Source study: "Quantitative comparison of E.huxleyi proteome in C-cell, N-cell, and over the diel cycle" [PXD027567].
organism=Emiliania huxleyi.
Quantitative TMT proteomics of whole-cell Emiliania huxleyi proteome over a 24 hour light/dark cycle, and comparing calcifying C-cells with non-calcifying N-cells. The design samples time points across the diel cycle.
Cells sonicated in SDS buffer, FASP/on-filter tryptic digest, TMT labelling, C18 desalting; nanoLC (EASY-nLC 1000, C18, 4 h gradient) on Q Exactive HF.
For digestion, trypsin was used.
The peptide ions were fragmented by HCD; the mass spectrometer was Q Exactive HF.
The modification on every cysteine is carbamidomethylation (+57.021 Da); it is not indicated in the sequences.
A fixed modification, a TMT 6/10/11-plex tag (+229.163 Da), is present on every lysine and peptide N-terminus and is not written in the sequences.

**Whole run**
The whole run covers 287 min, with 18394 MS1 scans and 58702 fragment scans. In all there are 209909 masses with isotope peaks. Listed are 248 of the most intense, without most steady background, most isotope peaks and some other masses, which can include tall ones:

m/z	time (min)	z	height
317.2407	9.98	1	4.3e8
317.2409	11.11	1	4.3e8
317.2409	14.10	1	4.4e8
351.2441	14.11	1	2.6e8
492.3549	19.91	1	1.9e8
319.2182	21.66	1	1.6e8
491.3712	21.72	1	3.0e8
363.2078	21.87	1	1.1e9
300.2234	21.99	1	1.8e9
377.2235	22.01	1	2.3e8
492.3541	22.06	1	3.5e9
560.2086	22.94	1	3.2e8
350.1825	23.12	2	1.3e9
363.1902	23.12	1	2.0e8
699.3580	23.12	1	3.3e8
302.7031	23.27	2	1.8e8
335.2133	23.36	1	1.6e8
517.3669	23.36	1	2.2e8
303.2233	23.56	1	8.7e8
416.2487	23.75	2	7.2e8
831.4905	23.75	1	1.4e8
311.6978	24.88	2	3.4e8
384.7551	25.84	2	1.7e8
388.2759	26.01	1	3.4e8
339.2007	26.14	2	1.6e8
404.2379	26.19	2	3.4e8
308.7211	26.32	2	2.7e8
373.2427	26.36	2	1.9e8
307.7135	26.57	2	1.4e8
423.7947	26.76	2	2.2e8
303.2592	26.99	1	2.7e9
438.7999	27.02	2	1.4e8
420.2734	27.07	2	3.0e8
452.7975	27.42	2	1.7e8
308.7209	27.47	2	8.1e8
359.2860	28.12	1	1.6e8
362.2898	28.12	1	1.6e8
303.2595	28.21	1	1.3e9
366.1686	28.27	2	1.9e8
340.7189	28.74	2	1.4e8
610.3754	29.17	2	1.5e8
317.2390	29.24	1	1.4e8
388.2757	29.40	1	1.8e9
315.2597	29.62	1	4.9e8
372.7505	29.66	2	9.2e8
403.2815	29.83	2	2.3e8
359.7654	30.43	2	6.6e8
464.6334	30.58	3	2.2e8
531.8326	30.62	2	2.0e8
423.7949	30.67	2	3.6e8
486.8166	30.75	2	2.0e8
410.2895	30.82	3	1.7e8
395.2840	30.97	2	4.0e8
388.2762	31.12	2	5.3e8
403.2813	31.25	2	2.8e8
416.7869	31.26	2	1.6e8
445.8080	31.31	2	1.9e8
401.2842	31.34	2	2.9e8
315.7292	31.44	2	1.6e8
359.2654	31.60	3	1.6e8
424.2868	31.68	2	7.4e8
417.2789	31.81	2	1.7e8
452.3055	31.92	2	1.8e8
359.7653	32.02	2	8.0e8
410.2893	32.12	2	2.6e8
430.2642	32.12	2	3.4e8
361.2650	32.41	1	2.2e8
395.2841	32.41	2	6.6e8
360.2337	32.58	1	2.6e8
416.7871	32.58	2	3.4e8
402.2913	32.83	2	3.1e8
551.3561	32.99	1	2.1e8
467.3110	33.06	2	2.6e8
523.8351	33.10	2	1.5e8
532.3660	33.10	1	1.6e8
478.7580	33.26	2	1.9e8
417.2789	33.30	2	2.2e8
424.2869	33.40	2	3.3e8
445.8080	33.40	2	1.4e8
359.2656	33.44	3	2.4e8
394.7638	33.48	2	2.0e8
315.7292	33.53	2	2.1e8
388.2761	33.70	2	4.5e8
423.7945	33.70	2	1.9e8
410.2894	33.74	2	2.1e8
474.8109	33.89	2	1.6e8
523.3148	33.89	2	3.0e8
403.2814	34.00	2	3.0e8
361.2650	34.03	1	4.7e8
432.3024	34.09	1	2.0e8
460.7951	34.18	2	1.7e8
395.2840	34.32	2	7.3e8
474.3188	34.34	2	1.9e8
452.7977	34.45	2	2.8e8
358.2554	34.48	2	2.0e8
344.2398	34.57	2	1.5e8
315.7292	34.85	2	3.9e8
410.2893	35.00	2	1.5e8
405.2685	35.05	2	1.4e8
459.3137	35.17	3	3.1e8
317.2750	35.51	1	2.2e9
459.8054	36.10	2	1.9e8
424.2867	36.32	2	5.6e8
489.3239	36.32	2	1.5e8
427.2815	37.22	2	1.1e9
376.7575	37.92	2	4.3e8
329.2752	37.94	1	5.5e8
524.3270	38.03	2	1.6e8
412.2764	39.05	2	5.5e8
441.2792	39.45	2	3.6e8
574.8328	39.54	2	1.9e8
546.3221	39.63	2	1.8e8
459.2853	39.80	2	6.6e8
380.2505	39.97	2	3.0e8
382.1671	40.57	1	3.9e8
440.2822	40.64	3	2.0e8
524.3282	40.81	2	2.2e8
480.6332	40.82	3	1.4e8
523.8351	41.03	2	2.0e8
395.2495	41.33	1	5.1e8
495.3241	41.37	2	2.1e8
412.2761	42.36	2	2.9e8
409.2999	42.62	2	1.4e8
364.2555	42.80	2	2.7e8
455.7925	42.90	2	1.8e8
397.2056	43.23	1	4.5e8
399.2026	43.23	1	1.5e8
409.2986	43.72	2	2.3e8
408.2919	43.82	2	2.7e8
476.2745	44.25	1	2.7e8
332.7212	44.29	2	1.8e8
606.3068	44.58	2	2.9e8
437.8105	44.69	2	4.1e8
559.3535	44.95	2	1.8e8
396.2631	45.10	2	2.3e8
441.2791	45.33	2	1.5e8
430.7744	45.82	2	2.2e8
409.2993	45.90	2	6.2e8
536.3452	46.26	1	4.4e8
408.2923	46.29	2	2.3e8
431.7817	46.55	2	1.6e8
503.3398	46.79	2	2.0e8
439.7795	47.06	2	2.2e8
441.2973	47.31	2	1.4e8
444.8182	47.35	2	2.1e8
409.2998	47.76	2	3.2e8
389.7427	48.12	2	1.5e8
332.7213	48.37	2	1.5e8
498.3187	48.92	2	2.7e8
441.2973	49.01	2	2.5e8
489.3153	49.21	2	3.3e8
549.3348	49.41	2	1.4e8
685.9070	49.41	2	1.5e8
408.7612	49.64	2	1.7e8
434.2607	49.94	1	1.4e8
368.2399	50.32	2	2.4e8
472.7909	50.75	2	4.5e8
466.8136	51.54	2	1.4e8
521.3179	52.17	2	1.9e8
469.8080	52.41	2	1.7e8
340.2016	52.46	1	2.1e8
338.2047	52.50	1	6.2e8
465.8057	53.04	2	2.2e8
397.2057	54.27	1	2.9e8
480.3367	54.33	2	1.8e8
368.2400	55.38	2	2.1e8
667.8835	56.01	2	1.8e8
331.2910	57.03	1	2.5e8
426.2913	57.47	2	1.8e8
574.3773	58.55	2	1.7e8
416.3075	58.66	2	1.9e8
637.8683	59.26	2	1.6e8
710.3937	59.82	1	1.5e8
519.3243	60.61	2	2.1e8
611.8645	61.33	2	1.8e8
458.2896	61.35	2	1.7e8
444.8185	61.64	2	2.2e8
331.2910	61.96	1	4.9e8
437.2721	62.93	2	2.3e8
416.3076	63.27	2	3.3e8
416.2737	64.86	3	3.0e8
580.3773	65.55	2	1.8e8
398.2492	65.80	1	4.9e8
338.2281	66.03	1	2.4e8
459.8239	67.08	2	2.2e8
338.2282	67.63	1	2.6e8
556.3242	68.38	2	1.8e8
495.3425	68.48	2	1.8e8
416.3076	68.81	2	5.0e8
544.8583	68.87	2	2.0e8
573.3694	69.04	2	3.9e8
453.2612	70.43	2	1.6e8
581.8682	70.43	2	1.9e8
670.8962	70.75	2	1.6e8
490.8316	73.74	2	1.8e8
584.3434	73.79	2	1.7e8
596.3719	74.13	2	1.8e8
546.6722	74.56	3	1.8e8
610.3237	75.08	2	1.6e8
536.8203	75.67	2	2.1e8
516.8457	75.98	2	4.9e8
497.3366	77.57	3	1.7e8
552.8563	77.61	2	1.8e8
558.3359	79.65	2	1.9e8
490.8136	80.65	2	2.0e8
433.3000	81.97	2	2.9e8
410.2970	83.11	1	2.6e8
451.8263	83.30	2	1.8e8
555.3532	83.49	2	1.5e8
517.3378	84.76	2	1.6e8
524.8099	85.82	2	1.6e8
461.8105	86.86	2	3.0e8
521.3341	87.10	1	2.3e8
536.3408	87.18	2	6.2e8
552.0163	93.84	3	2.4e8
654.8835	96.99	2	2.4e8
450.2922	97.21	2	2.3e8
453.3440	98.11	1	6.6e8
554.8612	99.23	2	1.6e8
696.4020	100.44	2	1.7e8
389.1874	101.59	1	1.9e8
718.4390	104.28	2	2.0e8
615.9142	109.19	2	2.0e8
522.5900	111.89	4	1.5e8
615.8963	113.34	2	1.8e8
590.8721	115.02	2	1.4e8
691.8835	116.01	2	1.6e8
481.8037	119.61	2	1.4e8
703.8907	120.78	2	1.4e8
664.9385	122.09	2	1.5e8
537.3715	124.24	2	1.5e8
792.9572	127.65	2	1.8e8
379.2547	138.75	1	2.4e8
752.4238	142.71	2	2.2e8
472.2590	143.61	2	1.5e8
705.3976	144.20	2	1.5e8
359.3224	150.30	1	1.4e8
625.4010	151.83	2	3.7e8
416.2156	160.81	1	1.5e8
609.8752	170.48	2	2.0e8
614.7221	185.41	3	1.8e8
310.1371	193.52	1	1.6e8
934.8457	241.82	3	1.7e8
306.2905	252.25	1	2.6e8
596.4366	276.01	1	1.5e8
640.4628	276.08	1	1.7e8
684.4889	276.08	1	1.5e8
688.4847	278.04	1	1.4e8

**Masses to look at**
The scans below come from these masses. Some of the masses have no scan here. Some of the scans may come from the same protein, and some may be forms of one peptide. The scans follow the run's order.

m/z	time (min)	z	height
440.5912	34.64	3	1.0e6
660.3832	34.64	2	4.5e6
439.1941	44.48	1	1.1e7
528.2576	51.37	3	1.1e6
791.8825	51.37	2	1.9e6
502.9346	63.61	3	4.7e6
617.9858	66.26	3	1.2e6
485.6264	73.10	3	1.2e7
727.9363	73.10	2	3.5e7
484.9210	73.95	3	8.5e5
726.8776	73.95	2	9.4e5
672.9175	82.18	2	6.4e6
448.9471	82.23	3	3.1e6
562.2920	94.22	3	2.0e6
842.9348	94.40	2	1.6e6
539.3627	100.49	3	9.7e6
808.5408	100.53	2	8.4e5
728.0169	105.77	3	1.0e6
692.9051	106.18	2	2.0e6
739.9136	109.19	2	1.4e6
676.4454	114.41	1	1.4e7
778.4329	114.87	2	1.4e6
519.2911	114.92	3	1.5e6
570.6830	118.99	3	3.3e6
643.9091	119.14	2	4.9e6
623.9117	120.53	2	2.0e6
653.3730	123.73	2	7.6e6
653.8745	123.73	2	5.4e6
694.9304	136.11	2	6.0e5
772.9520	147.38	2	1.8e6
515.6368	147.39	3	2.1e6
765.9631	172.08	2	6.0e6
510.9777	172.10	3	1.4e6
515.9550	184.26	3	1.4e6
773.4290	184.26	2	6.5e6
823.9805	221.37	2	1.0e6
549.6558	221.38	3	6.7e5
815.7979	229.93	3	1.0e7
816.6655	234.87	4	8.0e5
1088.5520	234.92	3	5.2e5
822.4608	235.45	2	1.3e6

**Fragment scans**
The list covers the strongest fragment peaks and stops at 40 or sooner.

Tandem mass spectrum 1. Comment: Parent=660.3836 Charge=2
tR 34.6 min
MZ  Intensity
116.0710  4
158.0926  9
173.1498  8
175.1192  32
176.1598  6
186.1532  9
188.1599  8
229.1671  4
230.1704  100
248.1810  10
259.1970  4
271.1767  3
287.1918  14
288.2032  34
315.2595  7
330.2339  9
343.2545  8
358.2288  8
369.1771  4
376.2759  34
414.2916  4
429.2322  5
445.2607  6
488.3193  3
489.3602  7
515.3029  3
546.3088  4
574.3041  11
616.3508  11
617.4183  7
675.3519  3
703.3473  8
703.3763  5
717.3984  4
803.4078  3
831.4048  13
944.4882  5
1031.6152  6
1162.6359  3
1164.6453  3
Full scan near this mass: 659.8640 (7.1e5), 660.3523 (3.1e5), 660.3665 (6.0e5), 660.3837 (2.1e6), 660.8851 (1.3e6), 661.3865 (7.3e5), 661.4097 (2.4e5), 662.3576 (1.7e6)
Assignments: 376.2759 -> y1 | 489.3602 -> y2 | 617.4183 -> y3 | 287.1918 -> b1 | 358.2288 -> b2 | 445.2607 -> b3 | 574.3041 -> b4 | 703.3473 -> b5 | 831.4048 -> b6 | 944.4882 -> b7 | 259.1970 -> a1 | 330.2339 -> a2 | 546.3088 -> a4 | 675.3519 -> a5 | 803.4078 -> a6 | 230.1704 -> whole tag
Top candidate: GASEEQIK
Confidence: 99%
Close rivals: none

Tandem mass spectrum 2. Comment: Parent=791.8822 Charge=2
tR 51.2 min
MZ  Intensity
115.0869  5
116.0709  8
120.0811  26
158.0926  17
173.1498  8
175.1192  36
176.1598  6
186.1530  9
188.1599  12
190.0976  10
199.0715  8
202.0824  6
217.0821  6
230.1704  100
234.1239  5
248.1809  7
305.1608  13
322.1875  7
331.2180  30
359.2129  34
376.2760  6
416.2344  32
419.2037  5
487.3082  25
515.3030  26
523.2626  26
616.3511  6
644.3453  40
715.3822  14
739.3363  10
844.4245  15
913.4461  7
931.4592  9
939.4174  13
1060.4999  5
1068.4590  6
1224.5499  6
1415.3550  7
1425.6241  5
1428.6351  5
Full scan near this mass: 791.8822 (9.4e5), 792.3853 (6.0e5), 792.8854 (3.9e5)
Assignments: 175.1192 -> y1 | 322.1875 -> y2 | 523.2626 -> y4 | 739.3363 -> y6 | 939.4174 -> y8 | 1068.4590 -> y9 | 1224.5499 -> y11 | 359.2129 -> b1 | 416.2344 -> b2 | 515.3030 -> b3 | 644.3453 -> b4 | 715.3822 -> b5 | 844.4245 -> b6 | 931.4592 -> b7 | 1060.4999 -> b8 | 158.0926 -> y1-NH3 | 305.1608 -> y2-NH3 | 419.2037 -> y3-NH3 | 913.4461 -> b7-H2O | 331.2180 -> a1 | 487.3082 -> a3 | 616.3511 -> a4 | 199.0715 -> int ES-H2O | 202.0824 -> int SN | 217.0821 -> int ES | 120.0811 -> F immonium | 230.1704 -> whole tag
Top candidate: EGVEAESESNFR
Confidence: 99%
Close rivals: none

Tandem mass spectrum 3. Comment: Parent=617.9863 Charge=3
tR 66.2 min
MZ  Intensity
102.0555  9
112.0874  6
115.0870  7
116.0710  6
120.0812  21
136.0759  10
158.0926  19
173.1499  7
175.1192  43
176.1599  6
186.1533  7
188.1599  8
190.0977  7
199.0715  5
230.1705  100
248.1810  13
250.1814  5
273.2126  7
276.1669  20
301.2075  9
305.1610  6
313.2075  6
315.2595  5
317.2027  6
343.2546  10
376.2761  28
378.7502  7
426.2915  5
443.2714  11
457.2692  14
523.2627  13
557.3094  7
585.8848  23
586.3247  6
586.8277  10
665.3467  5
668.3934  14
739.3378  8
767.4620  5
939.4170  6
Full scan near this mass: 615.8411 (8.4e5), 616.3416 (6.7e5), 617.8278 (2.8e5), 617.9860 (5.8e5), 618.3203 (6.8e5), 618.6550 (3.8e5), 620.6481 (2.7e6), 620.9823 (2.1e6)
Against scan 2, the neutral mass is about 269.19 Da heavier. Shared peaks include that scan's y1, y4, y6 and y8.
Assignments: 175.1192 -> y1 | 523.2627 -> y4 | 739.3378 -> y6 | 939.4170 -> y8 | 343.2546 -> b1 | 250.1814 -> b2++ | 457.2692 -> b6++ | 557.3094 -> b8++ | 665.3467 -> b10++ | 158.0926 -> y1-NH3 | 305.1610 -> y2-NH3 | 668.3934 -> b4-NH3 | 767.4620 -> b5-NH3 | 315.2595 -> a1 | 102.0555 -> E immonium | 112.0874 -> R-NH3 immonium | 120.0812 -> F immonium | 230.1705 -> whole tag
Top candidate: LREGVEAESESNFR
Confidence: 90%
Close rivals: none

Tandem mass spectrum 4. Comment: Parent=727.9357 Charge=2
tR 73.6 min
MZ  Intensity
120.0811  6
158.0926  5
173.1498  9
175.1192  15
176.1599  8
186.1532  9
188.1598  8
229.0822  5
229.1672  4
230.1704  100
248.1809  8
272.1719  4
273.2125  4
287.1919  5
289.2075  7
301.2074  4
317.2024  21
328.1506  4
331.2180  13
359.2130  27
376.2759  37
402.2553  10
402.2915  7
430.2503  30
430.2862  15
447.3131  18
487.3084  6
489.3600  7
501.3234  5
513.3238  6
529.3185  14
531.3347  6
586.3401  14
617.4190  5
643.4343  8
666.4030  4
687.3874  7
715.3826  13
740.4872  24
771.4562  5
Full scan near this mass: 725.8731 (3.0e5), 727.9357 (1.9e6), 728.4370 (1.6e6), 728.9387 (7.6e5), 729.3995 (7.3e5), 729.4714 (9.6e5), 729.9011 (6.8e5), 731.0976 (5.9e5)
Assignments: 376.2759 -> y1 | 447.3131 -> y2 | 643.4343 -> y4 | 740.4872 -> y5 | 359.2130 -> b1 | 430.2503 -> b2 | 529.3185 -> b3 | 586.3401 -> b4 | 715.3826 -> b5 | 430.2862 -> y2-NH3 | 331.2180 -> a1 | 402.2553 -> a2 | 501.3234 -> a3 | 687.3874 -> a5 | 230.1704 -> whole tag
Top candidate: EAVGEPPVAK
Confidence: 99%
Close rivals: none

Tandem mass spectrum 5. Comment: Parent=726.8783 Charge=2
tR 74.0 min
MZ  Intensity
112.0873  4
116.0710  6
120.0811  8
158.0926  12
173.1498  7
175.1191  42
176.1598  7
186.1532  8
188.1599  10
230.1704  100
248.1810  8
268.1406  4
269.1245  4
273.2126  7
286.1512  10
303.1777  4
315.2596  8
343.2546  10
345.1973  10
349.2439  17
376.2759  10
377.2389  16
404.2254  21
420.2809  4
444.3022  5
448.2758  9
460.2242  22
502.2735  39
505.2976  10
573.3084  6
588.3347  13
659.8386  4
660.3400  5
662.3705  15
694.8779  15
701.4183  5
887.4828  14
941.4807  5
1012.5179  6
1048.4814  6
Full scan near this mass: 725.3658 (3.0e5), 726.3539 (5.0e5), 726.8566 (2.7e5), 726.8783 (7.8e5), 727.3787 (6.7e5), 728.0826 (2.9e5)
Assignments: 175.1191 -> y1 | 303.1777 -> y2 | 502.2735 -> y4 | 377.2389 -> b1 | 448.2758 -> b2 | 505.2976 -> b3 | 158.0926 -> y1-NH3 | 286.1512 -> y2-NH3 | 941.4807 -> y9-CH4SO | 1012.5179 -> y10-CH4SO | 588.3347 -> b4-CH4SO | 701.4183 -> b5-CH4SO | 887.4828 -> b7-CH4SO | 349.2439 -> a1 | 420.2809 -> a2 | 694.8779 -> p-CH4SO++ | 112.0873 -> R-NH3 immonium | 120.0811 -> F immonium | 230.1704 -> whole tag
Top candidate: FAGM(+15.99)LADAQQR
Confidence: 99%
Close rivals: none
Probable co-eluting peptide: DDLSCLDTQR (2+, m/z 726.35): 404.2254 -> y3 | 460.2242 -> b2 | 573.3084 -> b3 | 660.3400 -> b4 | 1048.4814 -> b7

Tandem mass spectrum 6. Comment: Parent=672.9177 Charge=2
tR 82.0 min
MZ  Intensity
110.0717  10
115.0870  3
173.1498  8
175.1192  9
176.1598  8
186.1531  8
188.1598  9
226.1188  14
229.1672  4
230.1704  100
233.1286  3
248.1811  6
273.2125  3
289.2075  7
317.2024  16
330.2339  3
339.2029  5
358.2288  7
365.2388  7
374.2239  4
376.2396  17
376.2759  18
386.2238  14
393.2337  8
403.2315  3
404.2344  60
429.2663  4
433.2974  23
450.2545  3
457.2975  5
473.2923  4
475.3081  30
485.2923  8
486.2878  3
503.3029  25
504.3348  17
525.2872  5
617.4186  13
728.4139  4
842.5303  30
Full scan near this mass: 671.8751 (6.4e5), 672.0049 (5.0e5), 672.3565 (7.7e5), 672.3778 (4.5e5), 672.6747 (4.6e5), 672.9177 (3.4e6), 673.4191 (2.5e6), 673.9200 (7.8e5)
Assignments: 376.2759 -> y1 | 433.2974 -> y2 | 504.3348 -> y3 | 617.4186 -> y4 | 842.5303 -> y6 | 317.2024 -> b1 | 404.2344 -> b2 | 503.3029 -> b3 | 728.4139 -> b5 | 386.2238 -> b2-H2O | 485.2923 -> b3-H2O | 289.2075 -> a1 | 376.2396 -> a2 | 475.3081 -> a3 | 226.1188 -> int PQ | 339.2029 -> int PQL | 230.1704 -> whole tag
Top candidate: SSVPQLAGK
Confidence: 99%
Close rivals: none

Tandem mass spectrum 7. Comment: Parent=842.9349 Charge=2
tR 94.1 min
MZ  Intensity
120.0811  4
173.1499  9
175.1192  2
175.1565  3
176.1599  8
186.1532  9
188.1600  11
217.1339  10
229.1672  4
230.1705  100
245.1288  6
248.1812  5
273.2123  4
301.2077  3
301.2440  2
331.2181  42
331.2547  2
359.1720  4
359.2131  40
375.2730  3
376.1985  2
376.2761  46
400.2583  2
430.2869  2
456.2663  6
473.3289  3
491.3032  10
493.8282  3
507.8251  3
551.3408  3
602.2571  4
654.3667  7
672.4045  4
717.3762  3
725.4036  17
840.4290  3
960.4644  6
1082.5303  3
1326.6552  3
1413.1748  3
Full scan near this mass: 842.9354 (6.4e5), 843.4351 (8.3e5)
Assignments: 376.2761 -> y1 | 491.3032 -> y2 | 654.3667 -> y3 | 725.4036 -> y4 | 840.4290 -> y5 | 1082.5303 -> y7 | 1326.6552 -> y9 | 359.2131 -> b1 | 456.2663 -> b2 | 717.3762 -> b4 | 960.4644 -> b6 | 331.2181 -> a1 | 217.1339 -> int PF-CO | 245.1288 -> int PF | 359.1720 -> int PFN | 602.2571 -> int PFNQD | 120.0811 -> F immonium | 230.1705 -> whole tag
Top candidate: EPFNQDAYDK
Confidence: 99%
Close rivals: none

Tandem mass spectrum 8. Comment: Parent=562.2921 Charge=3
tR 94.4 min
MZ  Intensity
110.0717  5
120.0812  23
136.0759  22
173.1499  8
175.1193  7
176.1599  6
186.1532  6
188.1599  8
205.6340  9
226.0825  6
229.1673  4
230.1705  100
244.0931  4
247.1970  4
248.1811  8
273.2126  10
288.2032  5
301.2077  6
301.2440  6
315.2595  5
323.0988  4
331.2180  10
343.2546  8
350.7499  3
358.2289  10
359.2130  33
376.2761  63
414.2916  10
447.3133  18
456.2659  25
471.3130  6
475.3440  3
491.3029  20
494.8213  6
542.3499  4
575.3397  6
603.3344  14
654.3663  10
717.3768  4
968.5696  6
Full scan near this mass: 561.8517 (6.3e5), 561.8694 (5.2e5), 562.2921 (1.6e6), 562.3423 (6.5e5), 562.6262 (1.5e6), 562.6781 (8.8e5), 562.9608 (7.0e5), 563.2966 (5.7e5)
The same neutral mass as scan 7, in a different charge state and at about the same time. The peaks in common include that scan's b1, b2, b4, y1, y2 and y3.
Assignments: 376.2761 -> y1 | 491.3029 -> y2 | 654.3663 -> y3 | 359.2130 -> b1 | 456.2659 -> b2 | 603.3344 -> b3 | 717.3768 -> b4 | 331.2180 -> a1 | 575.3397 -> a3 | 244.0931 -> int QD | 120.0812 -> F immonium | 136.0759 -> Y immonium | 230.1705 -> whole tag
Top candidate: EPFNQDAYDK
Confidence: 99%
Close rivals: none

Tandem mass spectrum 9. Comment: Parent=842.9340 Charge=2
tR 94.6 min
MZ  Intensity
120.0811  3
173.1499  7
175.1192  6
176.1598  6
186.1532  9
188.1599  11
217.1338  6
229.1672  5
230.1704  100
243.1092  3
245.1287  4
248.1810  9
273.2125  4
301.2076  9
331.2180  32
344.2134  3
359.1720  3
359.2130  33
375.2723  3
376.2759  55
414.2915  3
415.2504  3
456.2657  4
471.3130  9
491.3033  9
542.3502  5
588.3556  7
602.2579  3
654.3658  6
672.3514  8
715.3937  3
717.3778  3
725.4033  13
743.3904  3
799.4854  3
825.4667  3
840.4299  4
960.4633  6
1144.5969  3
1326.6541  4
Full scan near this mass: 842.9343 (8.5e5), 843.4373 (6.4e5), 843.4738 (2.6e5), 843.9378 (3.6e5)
The same neutral mass as scan 8, in a different charge state and at about the same time. Shared peaks include scan 8's b1, b2, b4, y1, y2 and y3.
Assignments: 376.2759 -> y1 | 491.3033 -> y2 | 654.3658 -> y3 | 725.4033 -> y4 | 840.4299 -> y5 | 1326.6541 -> y9 | 359.2130 -> b1 | 456.2657 -> b2 | 717.3778 -> b4 | 960.4633 -> b6 | 331.2180 -> a1 | 217.1338 -> int PF-CO | 243.1092 -> int NQ | 245.1287 -> int PF | 359.1720 -> int PFN | 602.2579 -> int PFNQD | 120.0811 -> F immonium | 230.1704 -> whole tag
Top candidate: EPFNQDAYDK
Confidence: 99%
Close rivals: none

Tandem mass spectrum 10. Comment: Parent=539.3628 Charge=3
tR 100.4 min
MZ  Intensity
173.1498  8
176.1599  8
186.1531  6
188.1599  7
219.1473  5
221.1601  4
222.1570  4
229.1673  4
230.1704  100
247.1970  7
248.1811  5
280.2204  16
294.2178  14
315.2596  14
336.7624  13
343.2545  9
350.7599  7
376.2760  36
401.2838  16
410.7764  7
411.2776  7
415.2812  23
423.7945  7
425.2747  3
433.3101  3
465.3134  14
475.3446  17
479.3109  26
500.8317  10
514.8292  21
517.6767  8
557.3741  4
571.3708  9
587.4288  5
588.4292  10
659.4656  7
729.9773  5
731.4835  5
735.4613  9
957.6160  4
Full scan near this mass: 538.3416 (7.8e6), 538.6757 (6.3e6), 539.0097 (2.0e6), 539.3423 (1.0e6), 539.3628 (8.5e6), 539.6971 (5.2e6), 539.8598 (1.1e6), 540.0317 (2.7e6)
Assignments: 376.2760 -> y1 | 475.3446 -> y2 | 588.4292 -> y3 | 659.4656 -> y4 | 587.4288 -> b1 | 294.2178 -> b1++ | 350.7599 -> b2++ | 415.2812 -> b3++ | 957.6160 -> b4 | 479.3109 -> b4++ | 514.8292 -> b5++ | 571.3708 -> b6++ | 230.1704 -> whole tag
Top candidate: KLEQALVK
Confidence: 99%
Close rivals: none

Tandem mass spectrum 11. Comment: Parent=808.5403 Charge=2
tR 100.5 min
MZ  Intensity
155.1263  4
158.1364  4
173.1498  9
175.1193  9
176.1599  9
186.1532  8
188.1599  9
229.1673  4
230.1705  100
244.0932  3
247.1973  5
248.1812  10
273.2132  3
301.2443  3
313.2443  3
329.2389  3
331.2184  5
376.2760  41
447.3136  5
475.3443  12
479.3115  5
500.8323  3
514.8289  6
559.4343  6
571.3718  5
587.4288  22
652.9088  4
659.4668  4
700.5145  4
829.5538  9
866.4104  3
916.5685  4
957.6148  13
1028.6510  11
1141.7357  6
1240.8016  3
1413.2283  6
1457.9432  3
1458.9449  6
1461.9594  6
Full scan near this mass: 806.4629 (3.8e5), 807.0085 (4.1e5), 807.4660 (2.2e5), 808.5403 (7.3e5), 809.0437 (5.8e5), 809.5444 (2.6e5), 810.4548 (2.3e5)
The same neutral mass as scan 10, in a different charge state and at about the same time. The peaks in common include that scan's b1, b4, b4++, b5++, b6++, y1, y2 and y4.
Assignments: 376.2760 -> y1 | 475.3443 -> y2 | 659.4668 -> y4 | 916.5685 -> y6 | 587.4288 -> b1 | 700.5145 -> b2 | 829.5538 -> b3 | 957.6148 -> b4 | 479.3115 -> b4++ | 1028.6510 -> b5 | 514.8289 -> b5++ | 1141.7357 -> b6 | 571.3718 -> b6++ | 1240.8016 -> b7 | 559.4343 -> a1 | 230.1705 -> whole tag
Top candidate: KLEQALVK
Confidence: 99%
Close rivals: none

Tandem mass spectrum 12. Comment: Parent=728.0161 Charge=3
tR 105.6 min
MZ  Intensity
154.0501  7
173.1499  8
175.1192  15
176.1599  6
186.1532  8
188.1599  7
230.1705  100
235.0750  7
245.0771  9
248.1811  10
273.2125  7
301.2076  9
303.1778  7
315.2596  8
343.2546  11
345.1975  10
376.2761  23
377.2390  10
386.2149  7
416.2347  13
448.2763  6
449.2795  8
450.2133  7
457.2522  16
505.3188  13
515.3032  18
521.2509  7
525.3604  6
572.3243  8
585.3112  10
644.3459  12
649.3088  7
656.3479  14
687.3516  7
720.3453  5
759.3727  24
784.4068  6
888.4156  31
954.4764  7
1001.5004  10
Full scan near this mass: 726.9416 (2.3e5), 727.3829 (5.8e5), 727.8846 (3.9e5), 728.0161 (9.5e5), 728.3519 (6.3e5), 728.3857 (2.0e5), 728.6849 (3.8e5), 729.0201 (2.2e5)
Assignments: 175.1192 -> y1 | 303.1778 -> y2 | 450.2133 -> y3 | 521.2509 -> y4 | 649.3088 -> y5 | 720.3453 -> y6 | 345.1975 -> b1 | 416.2347 -> b2 | 515.3032 -> b3 | 644.3459 -> b4 | 759.3727 -> b5 | 888.4156 -> b6 | 1001.5004 -> b7 | 386.2149 -> y3-CH4SO | 457.2522 -> y4-CH4SO | 585.3112 -> y5-CH4SO | 656.3479 -> y6-CH4SO | 784.4068 -> y7-CH4SO | 230.1705 -> whole tag
Top candidate: DAVEDELVSM(+15.99)QAQAM(+15.99)QR
Confidence: 99%
Close rivals: none

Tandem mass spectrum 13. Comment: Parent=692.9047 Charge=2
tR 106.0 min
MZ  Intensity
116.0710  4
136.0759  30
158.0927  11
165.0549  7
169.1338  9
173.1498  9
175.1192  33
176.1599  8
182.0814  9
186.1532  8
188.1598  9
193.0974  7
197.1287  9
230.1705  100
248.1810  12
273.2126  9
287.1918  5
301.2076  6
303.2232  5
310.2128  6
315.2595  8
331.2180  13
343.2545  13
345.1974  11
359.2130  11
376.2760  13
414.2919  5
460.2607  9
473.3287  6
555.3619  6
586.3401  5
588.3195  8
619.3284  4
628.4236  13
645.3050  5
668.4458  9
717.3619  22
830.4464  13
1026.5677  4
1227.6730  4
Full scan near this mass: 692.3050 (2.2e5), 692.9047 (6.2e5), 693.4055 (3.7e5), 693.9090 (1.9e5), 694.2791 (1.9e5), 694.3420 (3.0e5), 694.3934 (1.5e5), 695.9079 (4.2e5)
Assignments: 175.1192 -> y1 | 555.3619 -> y5 | 668.4458 -> y6 | 331.2180 -> b1 | 460.2607 -> b2 | 588.3195 -> b3 | 717.3619 -> b4 | 830.4464 -> b5 | 1026.5677 -> b7 | 158.0927 -> y1-NH3 | 303.2232 -> a1 | 310.2128 -> int LPV | 230.1705 -> whole tag
Top candidate: TEQELPVLAR
Confidence: 99%
Close rivals: none

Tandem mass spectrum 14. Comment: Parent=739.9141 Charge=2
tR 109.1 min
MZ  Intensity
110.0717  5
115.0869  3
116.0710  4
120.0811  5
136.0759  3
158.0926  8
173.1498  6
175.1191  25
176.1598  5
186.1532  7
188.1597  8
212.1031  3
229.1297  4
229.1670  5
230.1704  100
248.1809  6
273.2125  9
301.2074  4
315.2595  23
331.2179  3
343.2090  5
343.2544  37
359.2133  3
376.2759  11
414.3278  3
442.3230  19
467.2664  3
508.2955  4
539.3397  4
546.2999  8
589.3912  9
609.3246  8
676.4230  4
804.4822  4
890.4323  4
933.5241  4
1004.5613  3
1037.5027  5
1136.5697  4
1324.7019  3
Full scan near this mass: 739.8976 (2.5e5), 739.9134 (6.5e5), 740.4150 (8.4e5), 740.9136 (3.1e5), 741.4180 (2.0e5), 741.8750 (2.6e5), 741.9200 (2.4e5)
Assignments: 175.1191 -> y1 | 546.2999 -> y6 | 890.4323 -> y9 | 1037.5027 -> y10 | 1136.5697 -> y11 | 343.2544 -> b1 | 442.3230 -> b2 | 589.3912 -> b3 | 676.4230 -> b4 | 804.4822 -> b5 | 933.5241 -> b6 | 1004.5613 -> b7 | 158.0926 -> y1-NH3 | 229.1297 -> y2-NH3 | 315.2595 -> a1 | 414.3278 -> a2 | 120.0811 -> F immonium | 230.1704 -> whole tag
Top candidate: LVFSQEAASAAR
Confidence: 99%
Close rivals: none

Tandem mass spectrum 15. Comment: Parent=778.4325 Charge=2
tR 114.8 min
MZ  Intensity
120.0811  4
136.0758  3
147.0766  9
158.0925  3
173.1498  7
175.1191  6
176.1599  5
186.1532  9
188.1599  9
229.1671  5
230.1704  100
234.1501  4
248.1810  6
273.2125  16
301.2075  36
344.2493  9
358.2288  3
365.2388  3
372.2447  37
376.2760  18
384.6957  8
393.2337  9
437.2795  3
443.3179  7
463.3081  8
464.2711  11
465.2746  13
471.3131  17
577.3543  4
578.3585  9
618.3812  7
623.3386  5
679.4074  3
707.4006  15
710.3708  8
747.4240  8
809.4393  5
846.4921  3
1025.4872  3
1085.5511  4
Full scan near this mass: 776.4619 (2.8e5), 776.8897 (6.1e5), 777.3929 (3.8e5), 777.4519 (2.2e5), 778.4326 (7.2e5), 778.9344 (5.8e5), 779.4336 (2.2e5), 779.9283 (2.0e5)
Assignments: 376.2760 -> y1 | 463.3081 -> y2 | 623.3386 -> y3 | 710.3708 -> y4 | 809.4393 -> y5 | 1085.5511 -> y7 | 301.2075 -> b1 | 372.2447 -> b2 | 471.3131 -> b3 | 618.3812 -> b4 | 747.4240 -> b5 | 846.4921 -> b6 | 273.2125 -> a1 | 344.2493 -> a2 | 443.3179 -> a3 | 120.0811 -> F immonium | 230.1704 -> whole tag
Top candidate: AAVFEVSCSK
Confidence: 99%
Close rivals: none

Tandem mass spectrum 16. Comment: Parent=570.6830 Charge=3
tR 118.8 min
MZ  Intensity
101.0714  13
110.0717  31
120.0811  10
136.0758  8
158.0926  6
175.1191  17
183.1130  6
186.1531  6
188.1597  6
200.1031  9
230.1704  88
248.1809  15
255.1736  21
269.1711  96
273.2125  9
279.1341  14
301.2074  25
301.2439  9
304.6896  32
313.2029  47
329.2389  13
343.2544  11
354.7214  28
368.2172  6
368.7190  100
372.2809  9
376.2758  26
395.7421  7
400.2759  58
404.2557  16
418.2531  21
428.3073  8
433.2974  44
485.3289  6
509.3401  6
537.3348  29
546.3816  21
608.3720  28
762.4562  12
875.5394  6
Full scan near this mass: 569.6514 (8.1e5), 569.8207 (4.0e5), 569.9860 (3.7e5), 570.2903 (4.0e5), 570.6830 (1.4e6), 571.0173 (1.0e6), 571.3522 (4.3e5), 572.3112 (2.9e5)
Assignments: 376.2758 -> y1 | 433.2974 -> y2 | 546.3816 -> y3 | 762.4562 -> y5 | 875.5394 -> y6 | 301.2074 -> b1 | 400.2759 -> b2 | 537.3348 -> b3 | 269.1711 -> b3++ | 608.3720 -> b4 | 304.6896 -> b4++ | 368.7190 -> b5++ | 418.2531 -> b6++ | 273.2125 -> a1 | 372.2809 -> a2 | 509.3401 -> a3 | 200.1031 -> int AQ | 101.0714 -> Q immonium | 110.0717 -> H immonium | 230.1704 -> whole tag
Top candidate: AVHAQVLSELGK
Confidence: 99%
Close rivals: none

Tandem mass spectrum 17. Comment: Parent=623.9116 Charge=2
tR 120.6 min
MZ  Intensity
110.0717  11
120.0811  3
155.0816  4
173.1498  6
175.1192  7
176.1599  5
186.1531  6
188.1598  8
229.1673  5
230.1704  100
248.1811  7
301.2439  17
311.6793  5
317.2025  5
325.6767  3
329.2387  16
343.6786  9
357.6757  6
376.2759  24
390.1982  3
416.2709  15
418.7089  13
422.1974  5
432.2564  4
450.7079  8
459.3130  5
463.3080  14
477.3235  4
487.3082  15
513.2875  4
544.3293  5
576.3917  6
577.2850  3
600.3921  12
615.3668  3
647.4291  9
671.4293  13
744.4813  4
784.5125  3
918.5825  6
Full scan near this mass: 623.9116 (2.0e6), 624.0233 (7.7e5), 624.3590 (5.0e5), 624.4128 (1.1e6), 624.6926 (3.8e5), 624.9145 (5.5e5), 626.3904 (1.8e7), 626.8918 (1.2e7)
Assignments: 376.2759 -> y1 | 463.3080 -> y2 | 576.3917 -> y3 | 647.4291 -> y4 | 918.5825 -> y7 | 329.2387 -> b1 | 416.2709 -> b2 | 487.3082 -> b3 | 600.3921 -> b4 | 671.4293 -> b5 | 784.5125 -> b6 | 301.2439 -> a1 | 459.3130 -> a3 | 230.1704 -> whole tag
Top candidate: VSALAISK
Confidence: 99%
Close rivals: none

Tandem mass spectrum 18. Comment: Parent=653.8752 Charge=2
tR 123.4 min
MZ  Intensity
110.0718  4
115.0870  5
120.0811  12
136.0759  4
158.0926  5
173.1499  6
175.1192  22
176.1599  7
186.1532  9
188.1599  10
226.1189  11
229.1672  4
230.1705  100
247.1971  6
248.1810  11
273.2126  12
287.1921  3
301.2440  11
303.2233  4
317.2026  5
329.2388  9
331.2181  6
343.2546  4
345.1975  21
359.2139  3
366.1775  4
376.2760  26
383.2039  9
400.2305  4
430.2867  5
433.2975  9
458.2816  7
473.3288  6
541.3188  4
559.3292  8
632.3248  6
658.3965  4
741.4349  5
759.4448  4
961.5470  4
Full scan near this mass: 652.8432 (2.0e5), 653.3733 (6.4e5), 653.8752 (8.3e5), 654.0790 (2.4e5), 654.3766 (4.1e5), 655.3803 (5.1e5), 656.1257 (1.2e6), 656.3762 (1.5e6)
Assignments: 175.1192 -> y1 | 400.2305 -> y3 | 961.5470 -> y8 | 345.1975 -> b1 | 458.2816 -> b2 | 559.3292 -> b3 | 658.3965 -> b4 | 759.4448 -> b5 | 158.0926 -> y1-NH3 | 383.2039 -> y3-NH3 | 541.3188 -> b3-H2O | 741.4349 -> b5-H2O | 317.2026 -> a1 | 430.2867 -> a2 | 120.0811 -> F immonium | 230.1705 -> whole tag
Top candidate: DITVTFPQR picked at isotope +1
Confidence: 99%
Close rivals: none

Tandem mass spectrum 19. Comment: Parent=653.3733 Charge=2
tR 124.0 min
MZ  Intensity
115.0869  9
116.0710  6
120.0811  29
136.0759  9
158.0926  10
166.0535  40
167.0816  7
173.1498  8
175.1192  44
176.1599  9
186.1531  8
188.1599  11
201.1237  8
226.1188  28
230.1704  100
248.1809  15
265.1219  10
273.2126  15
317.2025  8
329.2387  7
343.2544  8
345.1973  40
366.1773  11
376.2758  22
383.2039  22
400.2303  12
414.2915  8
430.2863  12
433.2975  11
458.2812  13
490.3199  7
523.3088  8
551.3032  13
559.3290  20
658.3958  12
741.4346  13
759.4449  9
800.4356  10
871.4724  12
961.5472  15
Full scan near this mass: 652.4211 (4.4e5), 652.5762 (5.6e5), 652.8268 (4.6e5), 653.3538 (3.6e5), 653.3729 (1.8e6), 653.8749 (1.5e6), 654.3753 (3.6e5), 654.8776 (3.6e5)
Assignments: 175.1192 -> y1 | 400.2303 -> y3 | 961.5472 -> y8 | 345.1973 -> b1 | 458.2812 -> b2 | 559.3290 -> b3 | 658.3958 -> b4 | 759.4449 -> b5 | 158.0926 -> y1-NH3 | 383.2039 -> y3-NH3 | 741.4346 -> b5-H2O | 317.2025 -> a1 | 430.2863 -> a2 | 120.0811 -> F immonium | 230.1704 -> whole tag
Top candidate: DITVTFPQR
Confidence: 99%
Close rivals: none

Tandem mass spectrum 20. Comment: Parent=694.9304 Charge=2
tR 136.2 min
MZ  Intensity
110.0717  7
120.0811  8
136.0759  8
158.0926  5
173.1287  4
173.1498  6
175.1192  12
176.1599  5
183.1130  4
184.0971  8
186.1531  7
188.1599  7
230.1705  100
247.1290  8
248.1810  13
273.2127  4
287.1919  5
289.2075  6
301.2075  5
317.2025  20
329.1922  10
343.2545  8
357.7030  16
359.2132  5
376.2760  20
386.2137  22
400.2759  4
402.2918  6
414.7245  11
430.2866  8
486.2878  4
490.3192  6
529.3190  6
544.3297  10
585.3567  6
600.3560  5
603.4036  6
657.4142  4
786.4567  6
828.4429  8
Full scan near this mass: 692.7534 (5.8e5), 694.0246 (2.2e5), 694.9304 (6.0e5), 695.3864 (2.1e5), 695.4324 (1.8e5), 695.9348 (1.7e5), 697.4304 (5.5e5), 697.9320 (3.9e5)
Assignments: 376.2760 -> y1 | 490.3192 -> y2 | 603.4036 -> y3 | 317.2025 -> b1 | 430.2866 -> b2 | 544.3297 -> b3 | 657.4142 -> b4 | 786.4567 -> b5 | 289.2075 -> a1 | 402.2918 -> a2 | 230.1705 -> whole tag
Top candidate: SINLELNK
Confidence: 99%
Close rivals: none

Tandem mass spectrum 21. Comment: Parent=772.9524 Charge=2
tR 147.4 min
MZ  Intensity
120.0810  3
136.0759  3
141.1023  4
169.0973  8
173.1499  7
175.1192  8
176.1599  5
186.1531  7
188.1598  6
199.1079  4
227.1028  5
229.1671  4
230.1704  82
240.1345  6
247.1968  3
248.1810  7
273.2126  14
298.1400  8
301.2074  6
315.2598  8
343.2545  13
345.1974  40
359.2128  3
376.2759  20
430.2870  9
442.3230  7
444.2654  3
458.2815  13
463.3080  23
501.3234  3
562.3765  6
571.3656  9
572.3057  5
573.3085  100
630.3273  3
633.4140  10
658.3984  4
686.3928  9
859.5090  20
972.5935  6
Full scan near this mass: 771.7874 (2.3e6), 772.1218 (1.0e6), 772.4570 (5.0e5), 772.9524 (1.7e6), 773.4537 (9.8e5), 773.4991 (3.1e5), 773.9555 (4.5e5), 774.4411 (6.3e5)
Assignments: 376.2759 -> y1 | 463.3080 -> y2 | 562.3765 -> y3 | 633.4140 -> y4 | 859.5090 -> y6 | 972.5935 -> y7 | 345.1974 -> b1 | 458.2815 -> b2 | 573.3085 -> b3 | 686.3928 -> b4 | 430.2870 -> a2 | 658.3984 -> a4 | 199.1079 -> int PE-CO | 227.1028 -> int PE | 298.1400 -> int PEA | 230.1704 -> whole tag
Top candidate: DIDIPEAVSK
Confidence: 99%
Close rivals: none

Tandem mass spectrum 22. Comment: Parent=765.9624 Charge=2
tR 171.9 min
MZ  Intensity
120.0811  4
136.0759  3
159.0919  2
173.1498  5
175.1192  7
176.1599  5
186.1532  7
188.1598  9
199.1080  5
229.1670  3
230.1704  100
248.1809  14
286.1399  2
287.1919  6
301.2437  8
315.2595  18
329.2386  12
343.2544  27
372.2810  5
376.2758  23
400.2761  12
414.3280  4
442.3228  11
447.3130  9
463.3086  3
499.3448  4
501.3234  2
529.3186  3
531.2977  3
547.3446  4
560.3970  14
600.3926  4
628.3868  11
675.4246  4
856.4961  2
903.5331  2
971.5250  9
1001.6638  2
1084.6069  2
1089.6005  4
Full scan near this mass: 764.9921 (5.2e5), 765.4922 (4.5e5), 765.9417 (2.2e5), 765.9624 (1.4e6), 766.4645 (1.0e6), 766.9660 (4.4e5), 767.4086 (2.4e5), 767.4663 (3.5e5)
Assignments: 376.2758 -> y1 | 447.3130 -> y2 | 560.3970 -> y3 | 675.4246 -> y4 | 903.5331 -> y6 | 1089.6005 -> y8 | 343.2544 -> b1 | 442.3228 -> b2 | 499.3448 -> b3 | 628.3868 -> b4 | 856.4961 -> b6 | 971.5250 -> b7 | 1084.6069 -> b8 | 315.2595 -> a1 | 414.3280 -> a2 | 600.3926 -> a4 | 286.1399 -> int VGE | 230.1704 -> whole tag
Top candidate: LVGEVEDLAK
Confidence: 99%
Close rivals: none

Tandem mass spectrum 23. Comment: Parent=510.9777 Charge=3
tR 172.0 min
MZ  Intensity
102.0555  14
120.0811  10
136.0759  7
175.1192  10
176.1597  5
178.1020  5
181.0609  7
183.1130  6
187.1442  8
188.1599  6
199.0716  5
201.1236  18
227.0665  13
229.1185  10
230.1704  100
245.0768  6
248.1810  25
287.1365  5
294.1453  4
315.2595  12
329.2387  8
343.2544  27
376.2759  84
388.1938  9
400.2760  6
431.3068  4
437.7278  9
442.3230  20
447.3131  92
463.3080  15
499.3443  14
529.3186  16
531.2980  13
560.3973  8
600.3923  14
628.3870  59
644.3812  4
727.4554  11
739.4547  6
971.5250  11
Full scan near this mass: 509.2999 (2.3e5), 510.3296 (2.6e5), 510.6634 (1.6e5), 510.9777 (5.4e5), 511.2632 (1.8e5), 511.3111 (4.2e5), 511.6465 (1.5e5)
The same neutral mass as scan 22, in a different charge state and at about the same time. Recurring here: scan 22's b1, b2, b3, b4, b7, y1, y2 and y3.
Assignments: 376.2759 -> y1 | 447.3131 -> y2 | 560.3973 -> y3 | 343.2544 -> b1 | 442.3230 -> b2 | 499.3443 -> b3 | 628.3870 -> b4 | 727.4554 -> b5 | 971.5250 -> b7 | 315.2595 -> a1 | 600.3923 -> a4 | 201.1236 -> int EV-CO | 227.0665 -> int ED-H2O | 229.1185 -> int EV | 245.0768 -> int ED | 102.0555 -> E immonium | 230.1704 -> whole tag
Top candidate: LVGEVEDLAK
Confidence: 99%
Close rivals: none

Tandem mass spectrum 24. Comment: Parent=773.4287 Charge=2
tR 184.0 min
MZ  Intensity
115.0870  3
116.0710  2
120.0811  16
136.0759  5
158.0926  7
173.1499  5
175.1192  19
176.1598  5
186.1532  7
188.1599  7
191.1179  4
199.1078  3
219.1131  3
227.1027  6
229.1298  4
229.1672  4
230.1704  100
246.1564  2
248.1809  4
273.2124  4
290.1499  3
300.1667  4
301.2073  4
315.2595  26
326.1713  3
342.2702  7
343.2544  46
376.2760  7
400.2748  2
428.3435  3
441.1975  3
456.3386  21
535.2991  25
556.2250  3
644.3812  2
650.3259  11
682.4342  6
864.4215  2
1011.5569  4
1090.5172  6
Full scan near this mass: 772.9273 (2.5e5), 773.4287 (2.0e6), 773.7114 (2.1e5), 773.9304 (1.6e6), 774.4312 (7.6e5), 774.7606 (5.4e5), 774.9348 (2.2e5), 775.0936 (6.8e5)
Assignments: 175.1192 -> y1 | 246.1564 -> y2 | 535.2991 -> y5 | 650.3259 -> y6 | 864.4215 -> y8 | 1090.5172 -> y10 | 343.2544 -> b1 | 456.3386 -> b2 | 682.4342 -> b4 | 1011.5569 -> b7 | 158.0926 -> y1-NH3 | 229.1298 -> y2-NH3 | 300.1667 -> y3-NH3 | 315.2595 -> a1 | 428.3435 -> a2 | 191.1179 -> int AF-CO | 199.1078 -> int PE-CO | 219.1131 -> int AF | 227.1027 -> int PE | 290.1499 -> int AFA | 326.1713 -> int PEV | 441.1975 -> int PEVD | 556.2250 -> int PEVDD | 120.0811 -> F immonium | 230.1704 -> whole tag
Top candidate: ILPEVDDAFAAR
Confidence: 99%
Close rivals: none

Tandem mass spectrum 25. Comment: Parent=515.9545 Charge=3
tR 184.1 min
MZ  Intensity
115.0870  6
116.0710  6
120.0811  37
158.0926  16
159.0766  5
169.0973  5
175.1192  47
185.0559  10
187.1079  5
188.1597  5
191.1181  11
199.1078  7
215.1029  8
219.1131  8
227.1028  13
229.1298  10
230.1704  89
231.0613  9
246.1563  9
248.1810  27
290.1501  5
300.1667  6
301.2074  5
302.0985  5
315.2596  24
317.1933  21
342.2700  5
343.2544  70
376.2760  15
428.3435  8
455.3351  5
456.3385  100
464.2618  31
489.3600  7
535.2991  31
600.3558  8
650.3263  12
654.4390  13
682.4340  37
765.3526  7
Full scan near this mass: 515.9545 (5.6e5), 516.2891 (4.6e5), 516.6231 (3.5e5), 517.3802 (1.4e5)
The same neutral mass as scan 24, in a different charge state and at about the same time. Shared peaks include that scan's b1, b2, b4, y1, y2, y5 and y6.
Assignments: 175.1192 -> y1 | 246.1563 -> y2 | 317.1933 -> y3 | 464.2618 -> y4 | 535.2991 -> y5 | 650.3263 -> y6 | 765.3526 -> y7 | 343.2544 -> b1 | 456.3385 -> b2 | 682.4340 -> b4 | 158.0926 -> y1-NH3 | 229.1298 -> y2-NH3 | 300.1667 -> y3-NH3 | 315.2596 -> a1 | 428.3435 -> a2 | 654.4390 -> a4 | 187.1079 -> int VD-CO | 191.1181 -> int AF-CO | 199.1078 -> int PE-CO | 215.1029 -> int VD | 219.1131 -> int AF | 227.1028 -> int PE | 231.0613 -> int DD | 290.1501 -> int AFA | 302.0985 -> int DDA | 120.0811 -> F immonium | 230.1704 -> whole tag
Top candidate: ILPEVDDAFAAR
Confidence: 99%
Close rivals: none

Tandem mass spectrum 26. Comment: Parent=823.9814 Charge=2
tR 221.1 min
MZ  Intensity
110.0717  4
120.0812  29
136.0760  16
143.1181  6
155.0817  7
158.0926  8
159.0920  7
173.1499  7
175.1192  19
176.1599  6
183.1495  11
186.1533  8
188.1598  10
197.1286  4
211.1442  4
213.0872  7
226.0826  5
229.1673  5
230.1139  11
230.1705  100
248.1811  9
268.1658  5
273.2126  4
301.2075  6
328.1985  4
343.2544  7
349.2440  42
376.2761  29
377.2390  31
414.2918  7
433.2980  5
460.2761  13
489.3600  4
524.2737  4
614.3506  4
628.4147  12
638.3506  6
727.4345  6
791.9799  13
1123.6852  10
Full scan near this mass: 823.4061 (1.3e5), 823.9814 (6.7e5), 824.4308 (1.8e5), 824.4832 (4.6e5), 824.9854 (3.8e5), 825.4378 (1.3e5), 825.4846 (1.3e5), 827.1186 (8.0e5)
Assignments: 175.1192 -> y1 | 628.4147 -> y6 | 1123.6852 -> y11 | 377.2390 -> b1 | 524.2737 -> b2 | 158.0926 -> y1-NH3 | 328.1985 -> y3-NH3 | 460.2761 -> b2-CH4SO | 614.3506 -> b4-CH4SO | 727.4345 -> b5-CH4SO | 349.2440 -> a1 | 791.9799 -> p-CH4SO++ | 268.1658 -> int PGL | 120.0812 -> F immonium | 230.1705 -> whole tag
Top candidate: FM(+15.99)PGLVEGLIGIR
Confidence: 90%
Close rivals: none

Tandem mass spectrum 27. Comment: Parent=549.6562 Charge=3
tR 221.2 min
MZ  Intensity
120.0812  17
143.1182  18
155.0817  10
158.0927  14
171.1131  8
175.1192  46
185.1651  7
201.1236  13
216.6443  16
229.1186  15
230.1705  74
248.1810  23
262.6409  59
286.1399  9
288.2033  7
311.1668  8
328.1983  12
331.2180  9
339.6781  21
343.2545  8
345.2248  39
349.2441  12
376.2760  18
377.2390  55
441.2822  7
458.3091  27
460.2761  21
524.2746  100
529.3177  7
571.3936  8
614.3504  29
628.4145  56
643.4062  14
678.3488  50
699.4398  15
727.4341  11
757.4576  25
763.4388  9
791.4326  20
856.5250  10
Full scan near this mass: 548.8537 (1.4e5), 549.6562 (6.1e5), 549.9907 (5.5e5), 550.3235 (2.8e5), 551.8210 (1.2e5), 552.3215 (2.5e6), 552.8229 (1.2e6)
Same neutral mass as scan 26, in a different charge state and at about the same time. Shared peaks include that scan's b1, b2, y1 and y6.
Assignments: 175.1192 -> y1 | 288.2033 -> y2 | 345.2248 -> y3 | 458.3091 -> y4 | 571.3936 -> y5 | 628.4145 -> y6 | 757.4576 -> y7 | 856.5250 -> y8 | 377.2390 -> b1 | 524.2746 -> b2 | 678.3488 -> b4 | 791.4326 -> b5 | 158.0927 -> y1-NH3 | 328.1983 -> y3-NH3 | 441.2822 -> y4-NH3 | 460.2761 -> b2-CH4SO | 614.3504 -> b4-CH4SO | 727.4341 -> b5-CH4SO | 349.2441 -> a1 | 763.4388 -> a5 | 143.1182 -> int GL-CO | 155.0817 -> int PG | 171.1131 -> int GL | 201.1236 -> int VE-CO | 229.1186 -> int VE | 286.1399 -> int VEG | 120.0812 -> F immonium | 230.1705 -> whole tag
Top candidate: FM(+15.99)PGLVEGLIGIR
Confidence: 99%
Close rivals: none

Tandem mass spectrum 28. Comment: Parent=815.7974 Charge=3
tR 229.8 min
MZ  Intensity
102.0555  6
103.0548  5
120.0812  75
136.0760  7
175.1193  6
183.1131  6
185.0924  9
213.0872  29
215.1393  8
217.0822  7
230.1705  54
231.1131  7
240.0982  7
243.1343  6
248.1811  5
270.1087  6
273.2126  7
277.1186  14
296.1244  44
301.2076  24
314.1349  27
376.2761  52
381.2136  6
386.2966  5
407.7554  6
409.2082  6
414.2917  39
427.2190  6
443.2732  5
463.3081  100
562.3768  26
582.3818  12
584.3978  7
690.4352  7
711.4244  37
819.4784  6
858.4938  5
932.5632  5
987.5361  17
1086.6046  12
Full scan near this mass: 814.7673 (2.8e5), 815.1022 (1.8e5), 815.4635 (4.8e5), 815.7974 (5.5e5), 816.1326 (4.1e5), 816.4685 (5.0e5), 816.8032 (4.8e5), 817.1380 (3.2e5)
Assignments: 376.2761 -> y1 | 463.3081 -> y2 | 562.3768 -> y3 | 690.4352 -> y4 | 819.4784 -> y5 | 932.5632 -> y6 | 301.2076 -> b1 | 414.2917 -> b2 | 582.3818 -> b4 | 711.4244 -> b5 | 858.4938 -> b6 | 987.5361 -> b7 | 1086.6046 -> b8 | 273.2126 -> a1 | 386.2966 -> a2 | 185.0924 -> int PD-CO | 213.0872 -> int PD | 215.1393 -> int TL | 217.0822 -> int DT | 243.1343 -> int LE | 277.1186 -> int EF | 296.1244 -> int PDT-H2O | 314.1349 -> int PDT | 427.2190 -> int PDTL | 102.0555 -> E immonium | 120.0812 -> F immonium | 230.1705 -> whole tag
Top candidate: ALPAEFEVPDTLLEQVSK picked at isotope +1
Confidence: 99%
Close rivals: none

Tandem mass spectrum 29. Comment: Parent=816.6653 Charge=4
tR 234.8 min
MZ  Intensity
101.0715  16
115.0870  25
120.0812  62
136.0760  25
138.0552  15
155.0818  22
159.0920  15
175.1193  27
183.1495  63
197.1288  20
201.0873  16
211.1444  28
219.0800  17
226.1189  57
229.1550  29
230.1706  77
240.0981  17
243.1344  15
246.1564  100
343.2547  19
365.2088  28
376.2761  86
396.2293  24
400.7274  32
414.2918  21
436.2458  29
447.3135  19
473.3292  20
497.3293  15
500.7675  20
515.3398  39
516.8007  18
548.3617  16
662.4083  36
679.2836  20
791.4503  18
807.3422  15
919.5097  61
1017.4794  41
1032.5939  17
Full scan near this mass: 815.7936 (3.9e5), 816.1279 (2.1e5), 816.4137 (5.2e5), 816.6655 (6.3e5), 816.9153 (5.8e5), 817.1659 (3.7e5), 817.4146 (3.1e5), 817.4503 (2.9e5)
Assignments: 175.1193 -> y1 | 246.1564 -> y2 | 679.2836 -> y6 | 807.3422 -> y7 | 1017.4794 -> y9 | 343.2547 -> b1 | 414.2918 -> b2 | 515.3398 -> b3 | 662.4083 -> b4 | 791.4503 -> b5 | 919.5097 -> b6 | 1032.5939 -> b7 | 497.3293 -> b3-H2O | 101.0715 -> Q immonium | 120.0812 -> F immonium | 230.1706 -> whole tag
Top candidate: LATFEQLIDVAM(+15.99)AESGPQVPLQTCGDAR picked at isotope +1
Confidence: 85%
Close rivals: none

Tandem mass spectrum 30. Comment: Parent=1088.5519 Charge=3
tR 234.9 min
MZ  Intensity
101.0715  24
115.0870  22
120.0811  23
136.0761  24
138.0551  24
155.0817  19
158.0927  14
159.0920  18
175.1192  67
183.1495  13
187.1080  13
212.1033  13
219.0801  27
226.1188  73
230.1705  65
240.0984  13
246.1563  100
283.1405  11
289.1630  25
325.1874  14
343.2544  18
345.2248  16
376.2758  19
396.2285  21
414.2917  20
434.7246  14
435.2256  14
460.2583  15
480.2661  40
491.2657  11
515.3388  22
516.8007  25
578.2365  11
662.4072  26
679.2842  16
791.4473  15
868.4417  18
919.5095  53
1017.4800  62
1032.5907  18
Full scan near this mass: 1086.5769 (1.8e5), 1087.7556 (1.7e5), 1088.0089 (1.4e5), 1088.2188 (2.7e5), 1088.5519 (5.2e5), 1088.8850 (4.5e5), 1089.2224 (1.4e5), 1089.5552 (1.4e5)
Assignments: 175.1192 -> y1 | 246.1563 -> y2 | 578.2365 -> y5 | 679.2842 -> y6 | 1017.4800 -> y9 | 343.2544 -> b1 | 414.2917 -> b2 | 515.3388 -> b3 | 662.4072 -> b4 | 791.4473 -> b5 | 919.5095 -> b6 | 1032.5907 -> b7 | 158.0927 -> y1-NH3 | 155.0817 -> int GP | 219.0801 -> int AM(+15.99) | 226.1188 -> int PQ | 283.1405 -> int GPQ | 325.1874 -> int PQV | 101.0715 -> Q immonium | 120.0811 -> F immonium | 230.1705 -> whole tag
Top candidate: LATFEQLIDVAM(+15.99)AESGPQVPLQTCGDAR picked at isotope +1
Confidence: 90%
Close rivals: none

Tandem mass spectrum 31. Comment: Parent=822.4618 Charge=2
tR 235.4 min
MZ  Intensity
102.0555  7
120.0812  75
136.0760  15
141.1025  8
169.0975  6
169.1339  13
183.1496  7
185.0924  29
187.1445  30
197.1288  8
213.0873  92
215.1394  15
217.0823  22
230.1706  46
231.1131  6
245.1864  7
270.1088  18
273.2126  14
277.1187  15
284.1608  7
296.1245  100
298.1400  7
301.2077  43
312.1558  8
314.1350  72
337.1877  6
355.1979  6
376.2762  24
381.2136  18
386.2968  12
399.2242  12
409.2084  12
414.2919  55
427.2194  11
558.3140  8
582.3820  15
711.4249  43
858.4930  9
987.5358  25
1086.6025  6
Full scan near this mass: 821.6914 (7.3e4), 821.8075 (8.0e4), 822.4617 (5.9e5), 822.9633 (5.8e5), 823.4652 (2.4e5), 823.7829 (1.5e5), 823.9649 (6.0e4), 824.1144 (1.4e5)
Assignments: 245.1864 -> y2 | 558.3140 -> y5 | 301.2077 -> b1 | 414.2919 -> b2 | 582.3820 -> b4 | 711.4249 -> b5 | 858.4930 -> b6 | 987.5358 -> b7 | 1086.6025 -> b8 | 273.2126 -> a1 | 386.2968 -> a2 | 296.1245 -> int PDT-H2O | 298.1400 -> int PAE | 312.1558 -> int VPD | 314.1350 -> int PDT | 427.2194 -> int PDTL | 102.0555 -> E immonium | 120.0812 -> F immonium | 230.1706 -> whole tag
Top candidate: ALPAEFEVPDTLL
Confidence: 99%
Close rivals: none

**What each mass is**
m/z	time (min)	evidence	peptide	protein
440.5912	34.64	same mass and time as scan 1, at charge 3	GASEEQIK	peptidylprolyl isomerase (A0A7S3T6W3)
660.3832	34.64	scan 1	GASEEQIK	peptidylprolyl isomerase (A0A7S3T6W3)
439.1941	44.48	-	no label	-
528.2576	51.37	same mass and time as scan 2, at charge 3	EGVEAESESNFR	peptidylprolyl isomerase (A0A7S3T6W3)
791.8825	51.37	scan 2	EGVEAESESNFR	peptidylprolyl isomerase (A0A7S3T6W3)
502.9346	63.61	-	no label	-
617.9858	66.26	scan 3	LREGVEAESESNFR	peptidylprolyl isomerase (A0A7S3T6W3)
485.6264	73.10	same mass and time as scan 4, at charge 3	EAVGEPPVAK	Flagellar associated protein (R1FUW8)
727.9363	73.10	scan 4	EAVGEPPVAK	Flagellar associated protein (R1FUW8)
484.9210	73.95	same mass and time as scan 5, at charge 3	FAGM(+15.99)LADAQQR	peptidylprolyl isomerase (A0A7S3T6W3)
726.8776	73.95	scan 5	FAGM(+15.99)LADAQQR	peptidylprolyl isomerase (A0A7S3T6W3)
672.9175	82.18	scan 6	SSVPQLAGK	peptidylprolyl isomerase (A0A7S3T6W3)
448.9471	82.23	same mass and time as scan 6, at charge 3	SSVPQLAGK	peptidylprolyl isomerase (A0A7S3T6W3)
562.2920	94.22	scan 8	EPFNQDAYDK	peptidylprolyl isomerase (A0A7S3T6W3)
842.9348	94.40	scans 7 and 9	EPFNQDAYDK	peptidylprolyl isomerase (A0A7S3T6W3)
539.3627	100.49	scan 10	KLEQALVK	peptidylprolyl isomerase (A0A7S3T6W3)
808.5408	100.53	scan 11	KLEQALVK	peptidylprolyl isomerase (A0A7S3T6W3)
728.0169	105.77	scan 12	DAVEDELVSM(+15.99)QAQAM(+15.99)QR	peptidylprolyl isomerase (A0A7S3T6W3)
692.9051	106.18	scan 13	TEQELPVLAR	Flagellar associated protein (R1FUW8)
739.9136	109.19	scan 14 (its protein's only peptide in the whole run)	LVFSQEAASAAR	NAD(P)-binding domain-containing protein (A0A7S3SPY2) (rests on one peptide)
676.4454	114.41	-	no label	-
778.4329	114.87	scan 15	AAVFEVSCSK	peptidylprolyl isomerase (A0A7S3T6W3)
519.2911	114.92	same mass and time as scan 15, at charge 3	AAVFEVSCSK	peptidylprolyl isomerase (A0A7S3T6W3)
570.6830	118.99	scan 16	AVHAQVLSELGK	peptidylprolyl isomerase (A0A7S3T6W3)
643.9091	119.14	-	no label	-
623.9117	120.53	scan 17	VSALAISK	Flagellar associated protein (R1FUW8)
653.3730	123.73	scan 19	DITVTFPQR	peptidylprolyl isomerase (A0A7S3T6W3)
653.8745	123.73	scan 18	DITVTFPQR picked at isotope +1	peptidylprolyl isomerase (A0A7S3T6W3)
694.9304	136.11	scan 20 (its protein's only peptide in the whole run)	SINLELNK	Uncharacterized protein (R1DQ68) (rests on one peptide)
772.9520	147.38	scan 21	DIDIPEAVSK	peptidylprolyl isomerase (A0A7S3T6W3)
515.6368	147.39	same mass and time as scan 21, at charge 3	DIDIPEAVSK	peptidylprolyl isomerase (A0A7S3T6W3)
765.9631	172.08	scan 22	LVGEVEDLAK	peptidylprolyl isomerase (A0A7S3T6W3)
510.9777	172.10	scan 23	LVGEVEDLAK	peptidylprolyl isomerase (A0A7S3T6W3)
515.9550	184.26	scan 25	ILPEVDDAFAAR	peptidylprolyl isomerase (A0A7S3T6W3)
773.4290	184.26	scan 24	ILPEVDDAFAAR	peptidylprolyl isomerase (A0A7S3T6W3)
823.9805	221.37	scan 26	FM(+15.99)PGLVEGLIGIR	peptidylprolyl isomerase (A0A7S3T6W3)
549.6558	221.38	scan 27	FM(+15.99)PGLVEGLIGIR	peptidylprolyl isomerase (A0A7S3T6W3)
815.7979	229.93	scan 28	ALPAEFEVPDTLLEQVSK picked at isotope +1	peptidylprolyl isomerase (A0A7S3T6W3)
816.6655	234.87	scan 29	LATFEQLIDVAM(+15.99)AESGPQVPLQTCGDAR picked at isotope +1	peptidylprolyl isomerase (A0A7S3T6W3)
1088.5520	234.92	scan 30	LATFEQLIDVAM(+15.99)AESGPQVPLQTCGDAR picked at isotope +1	peptidylprolyl isomerase (A0A7S3T6W3)
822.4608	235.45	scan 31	ALPAEFEVPDTLL	peptidylprolyl isomerase (A0A7S3T6W3)

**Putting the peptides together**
- Scans 1, 2, 3, 5, 6, 7, 8, 9, 10, 11, 12, 15, 16, 18, 19, 21, 22, 23, 24, 25, 26, 27, 28, 29, 30 and 31: 18 peptides of peptidylprolyl isomerase (EHUX00137_LOCUS33277, A0A7S3T6W3). These scans cover residues 55-76, 104-141, 178-187, 251-263, 269-296, 301-312, 326-339, 345-370, 373-391 and 434-450 of its 658 residues.
- Scans 4, 13 and 17: 3 peptides of Flagellar associated protein (EMIHUDRAFT_448819, R1FUW8). These scans cover residues 44-51, 65-74 and 79-88 of its 202 residues.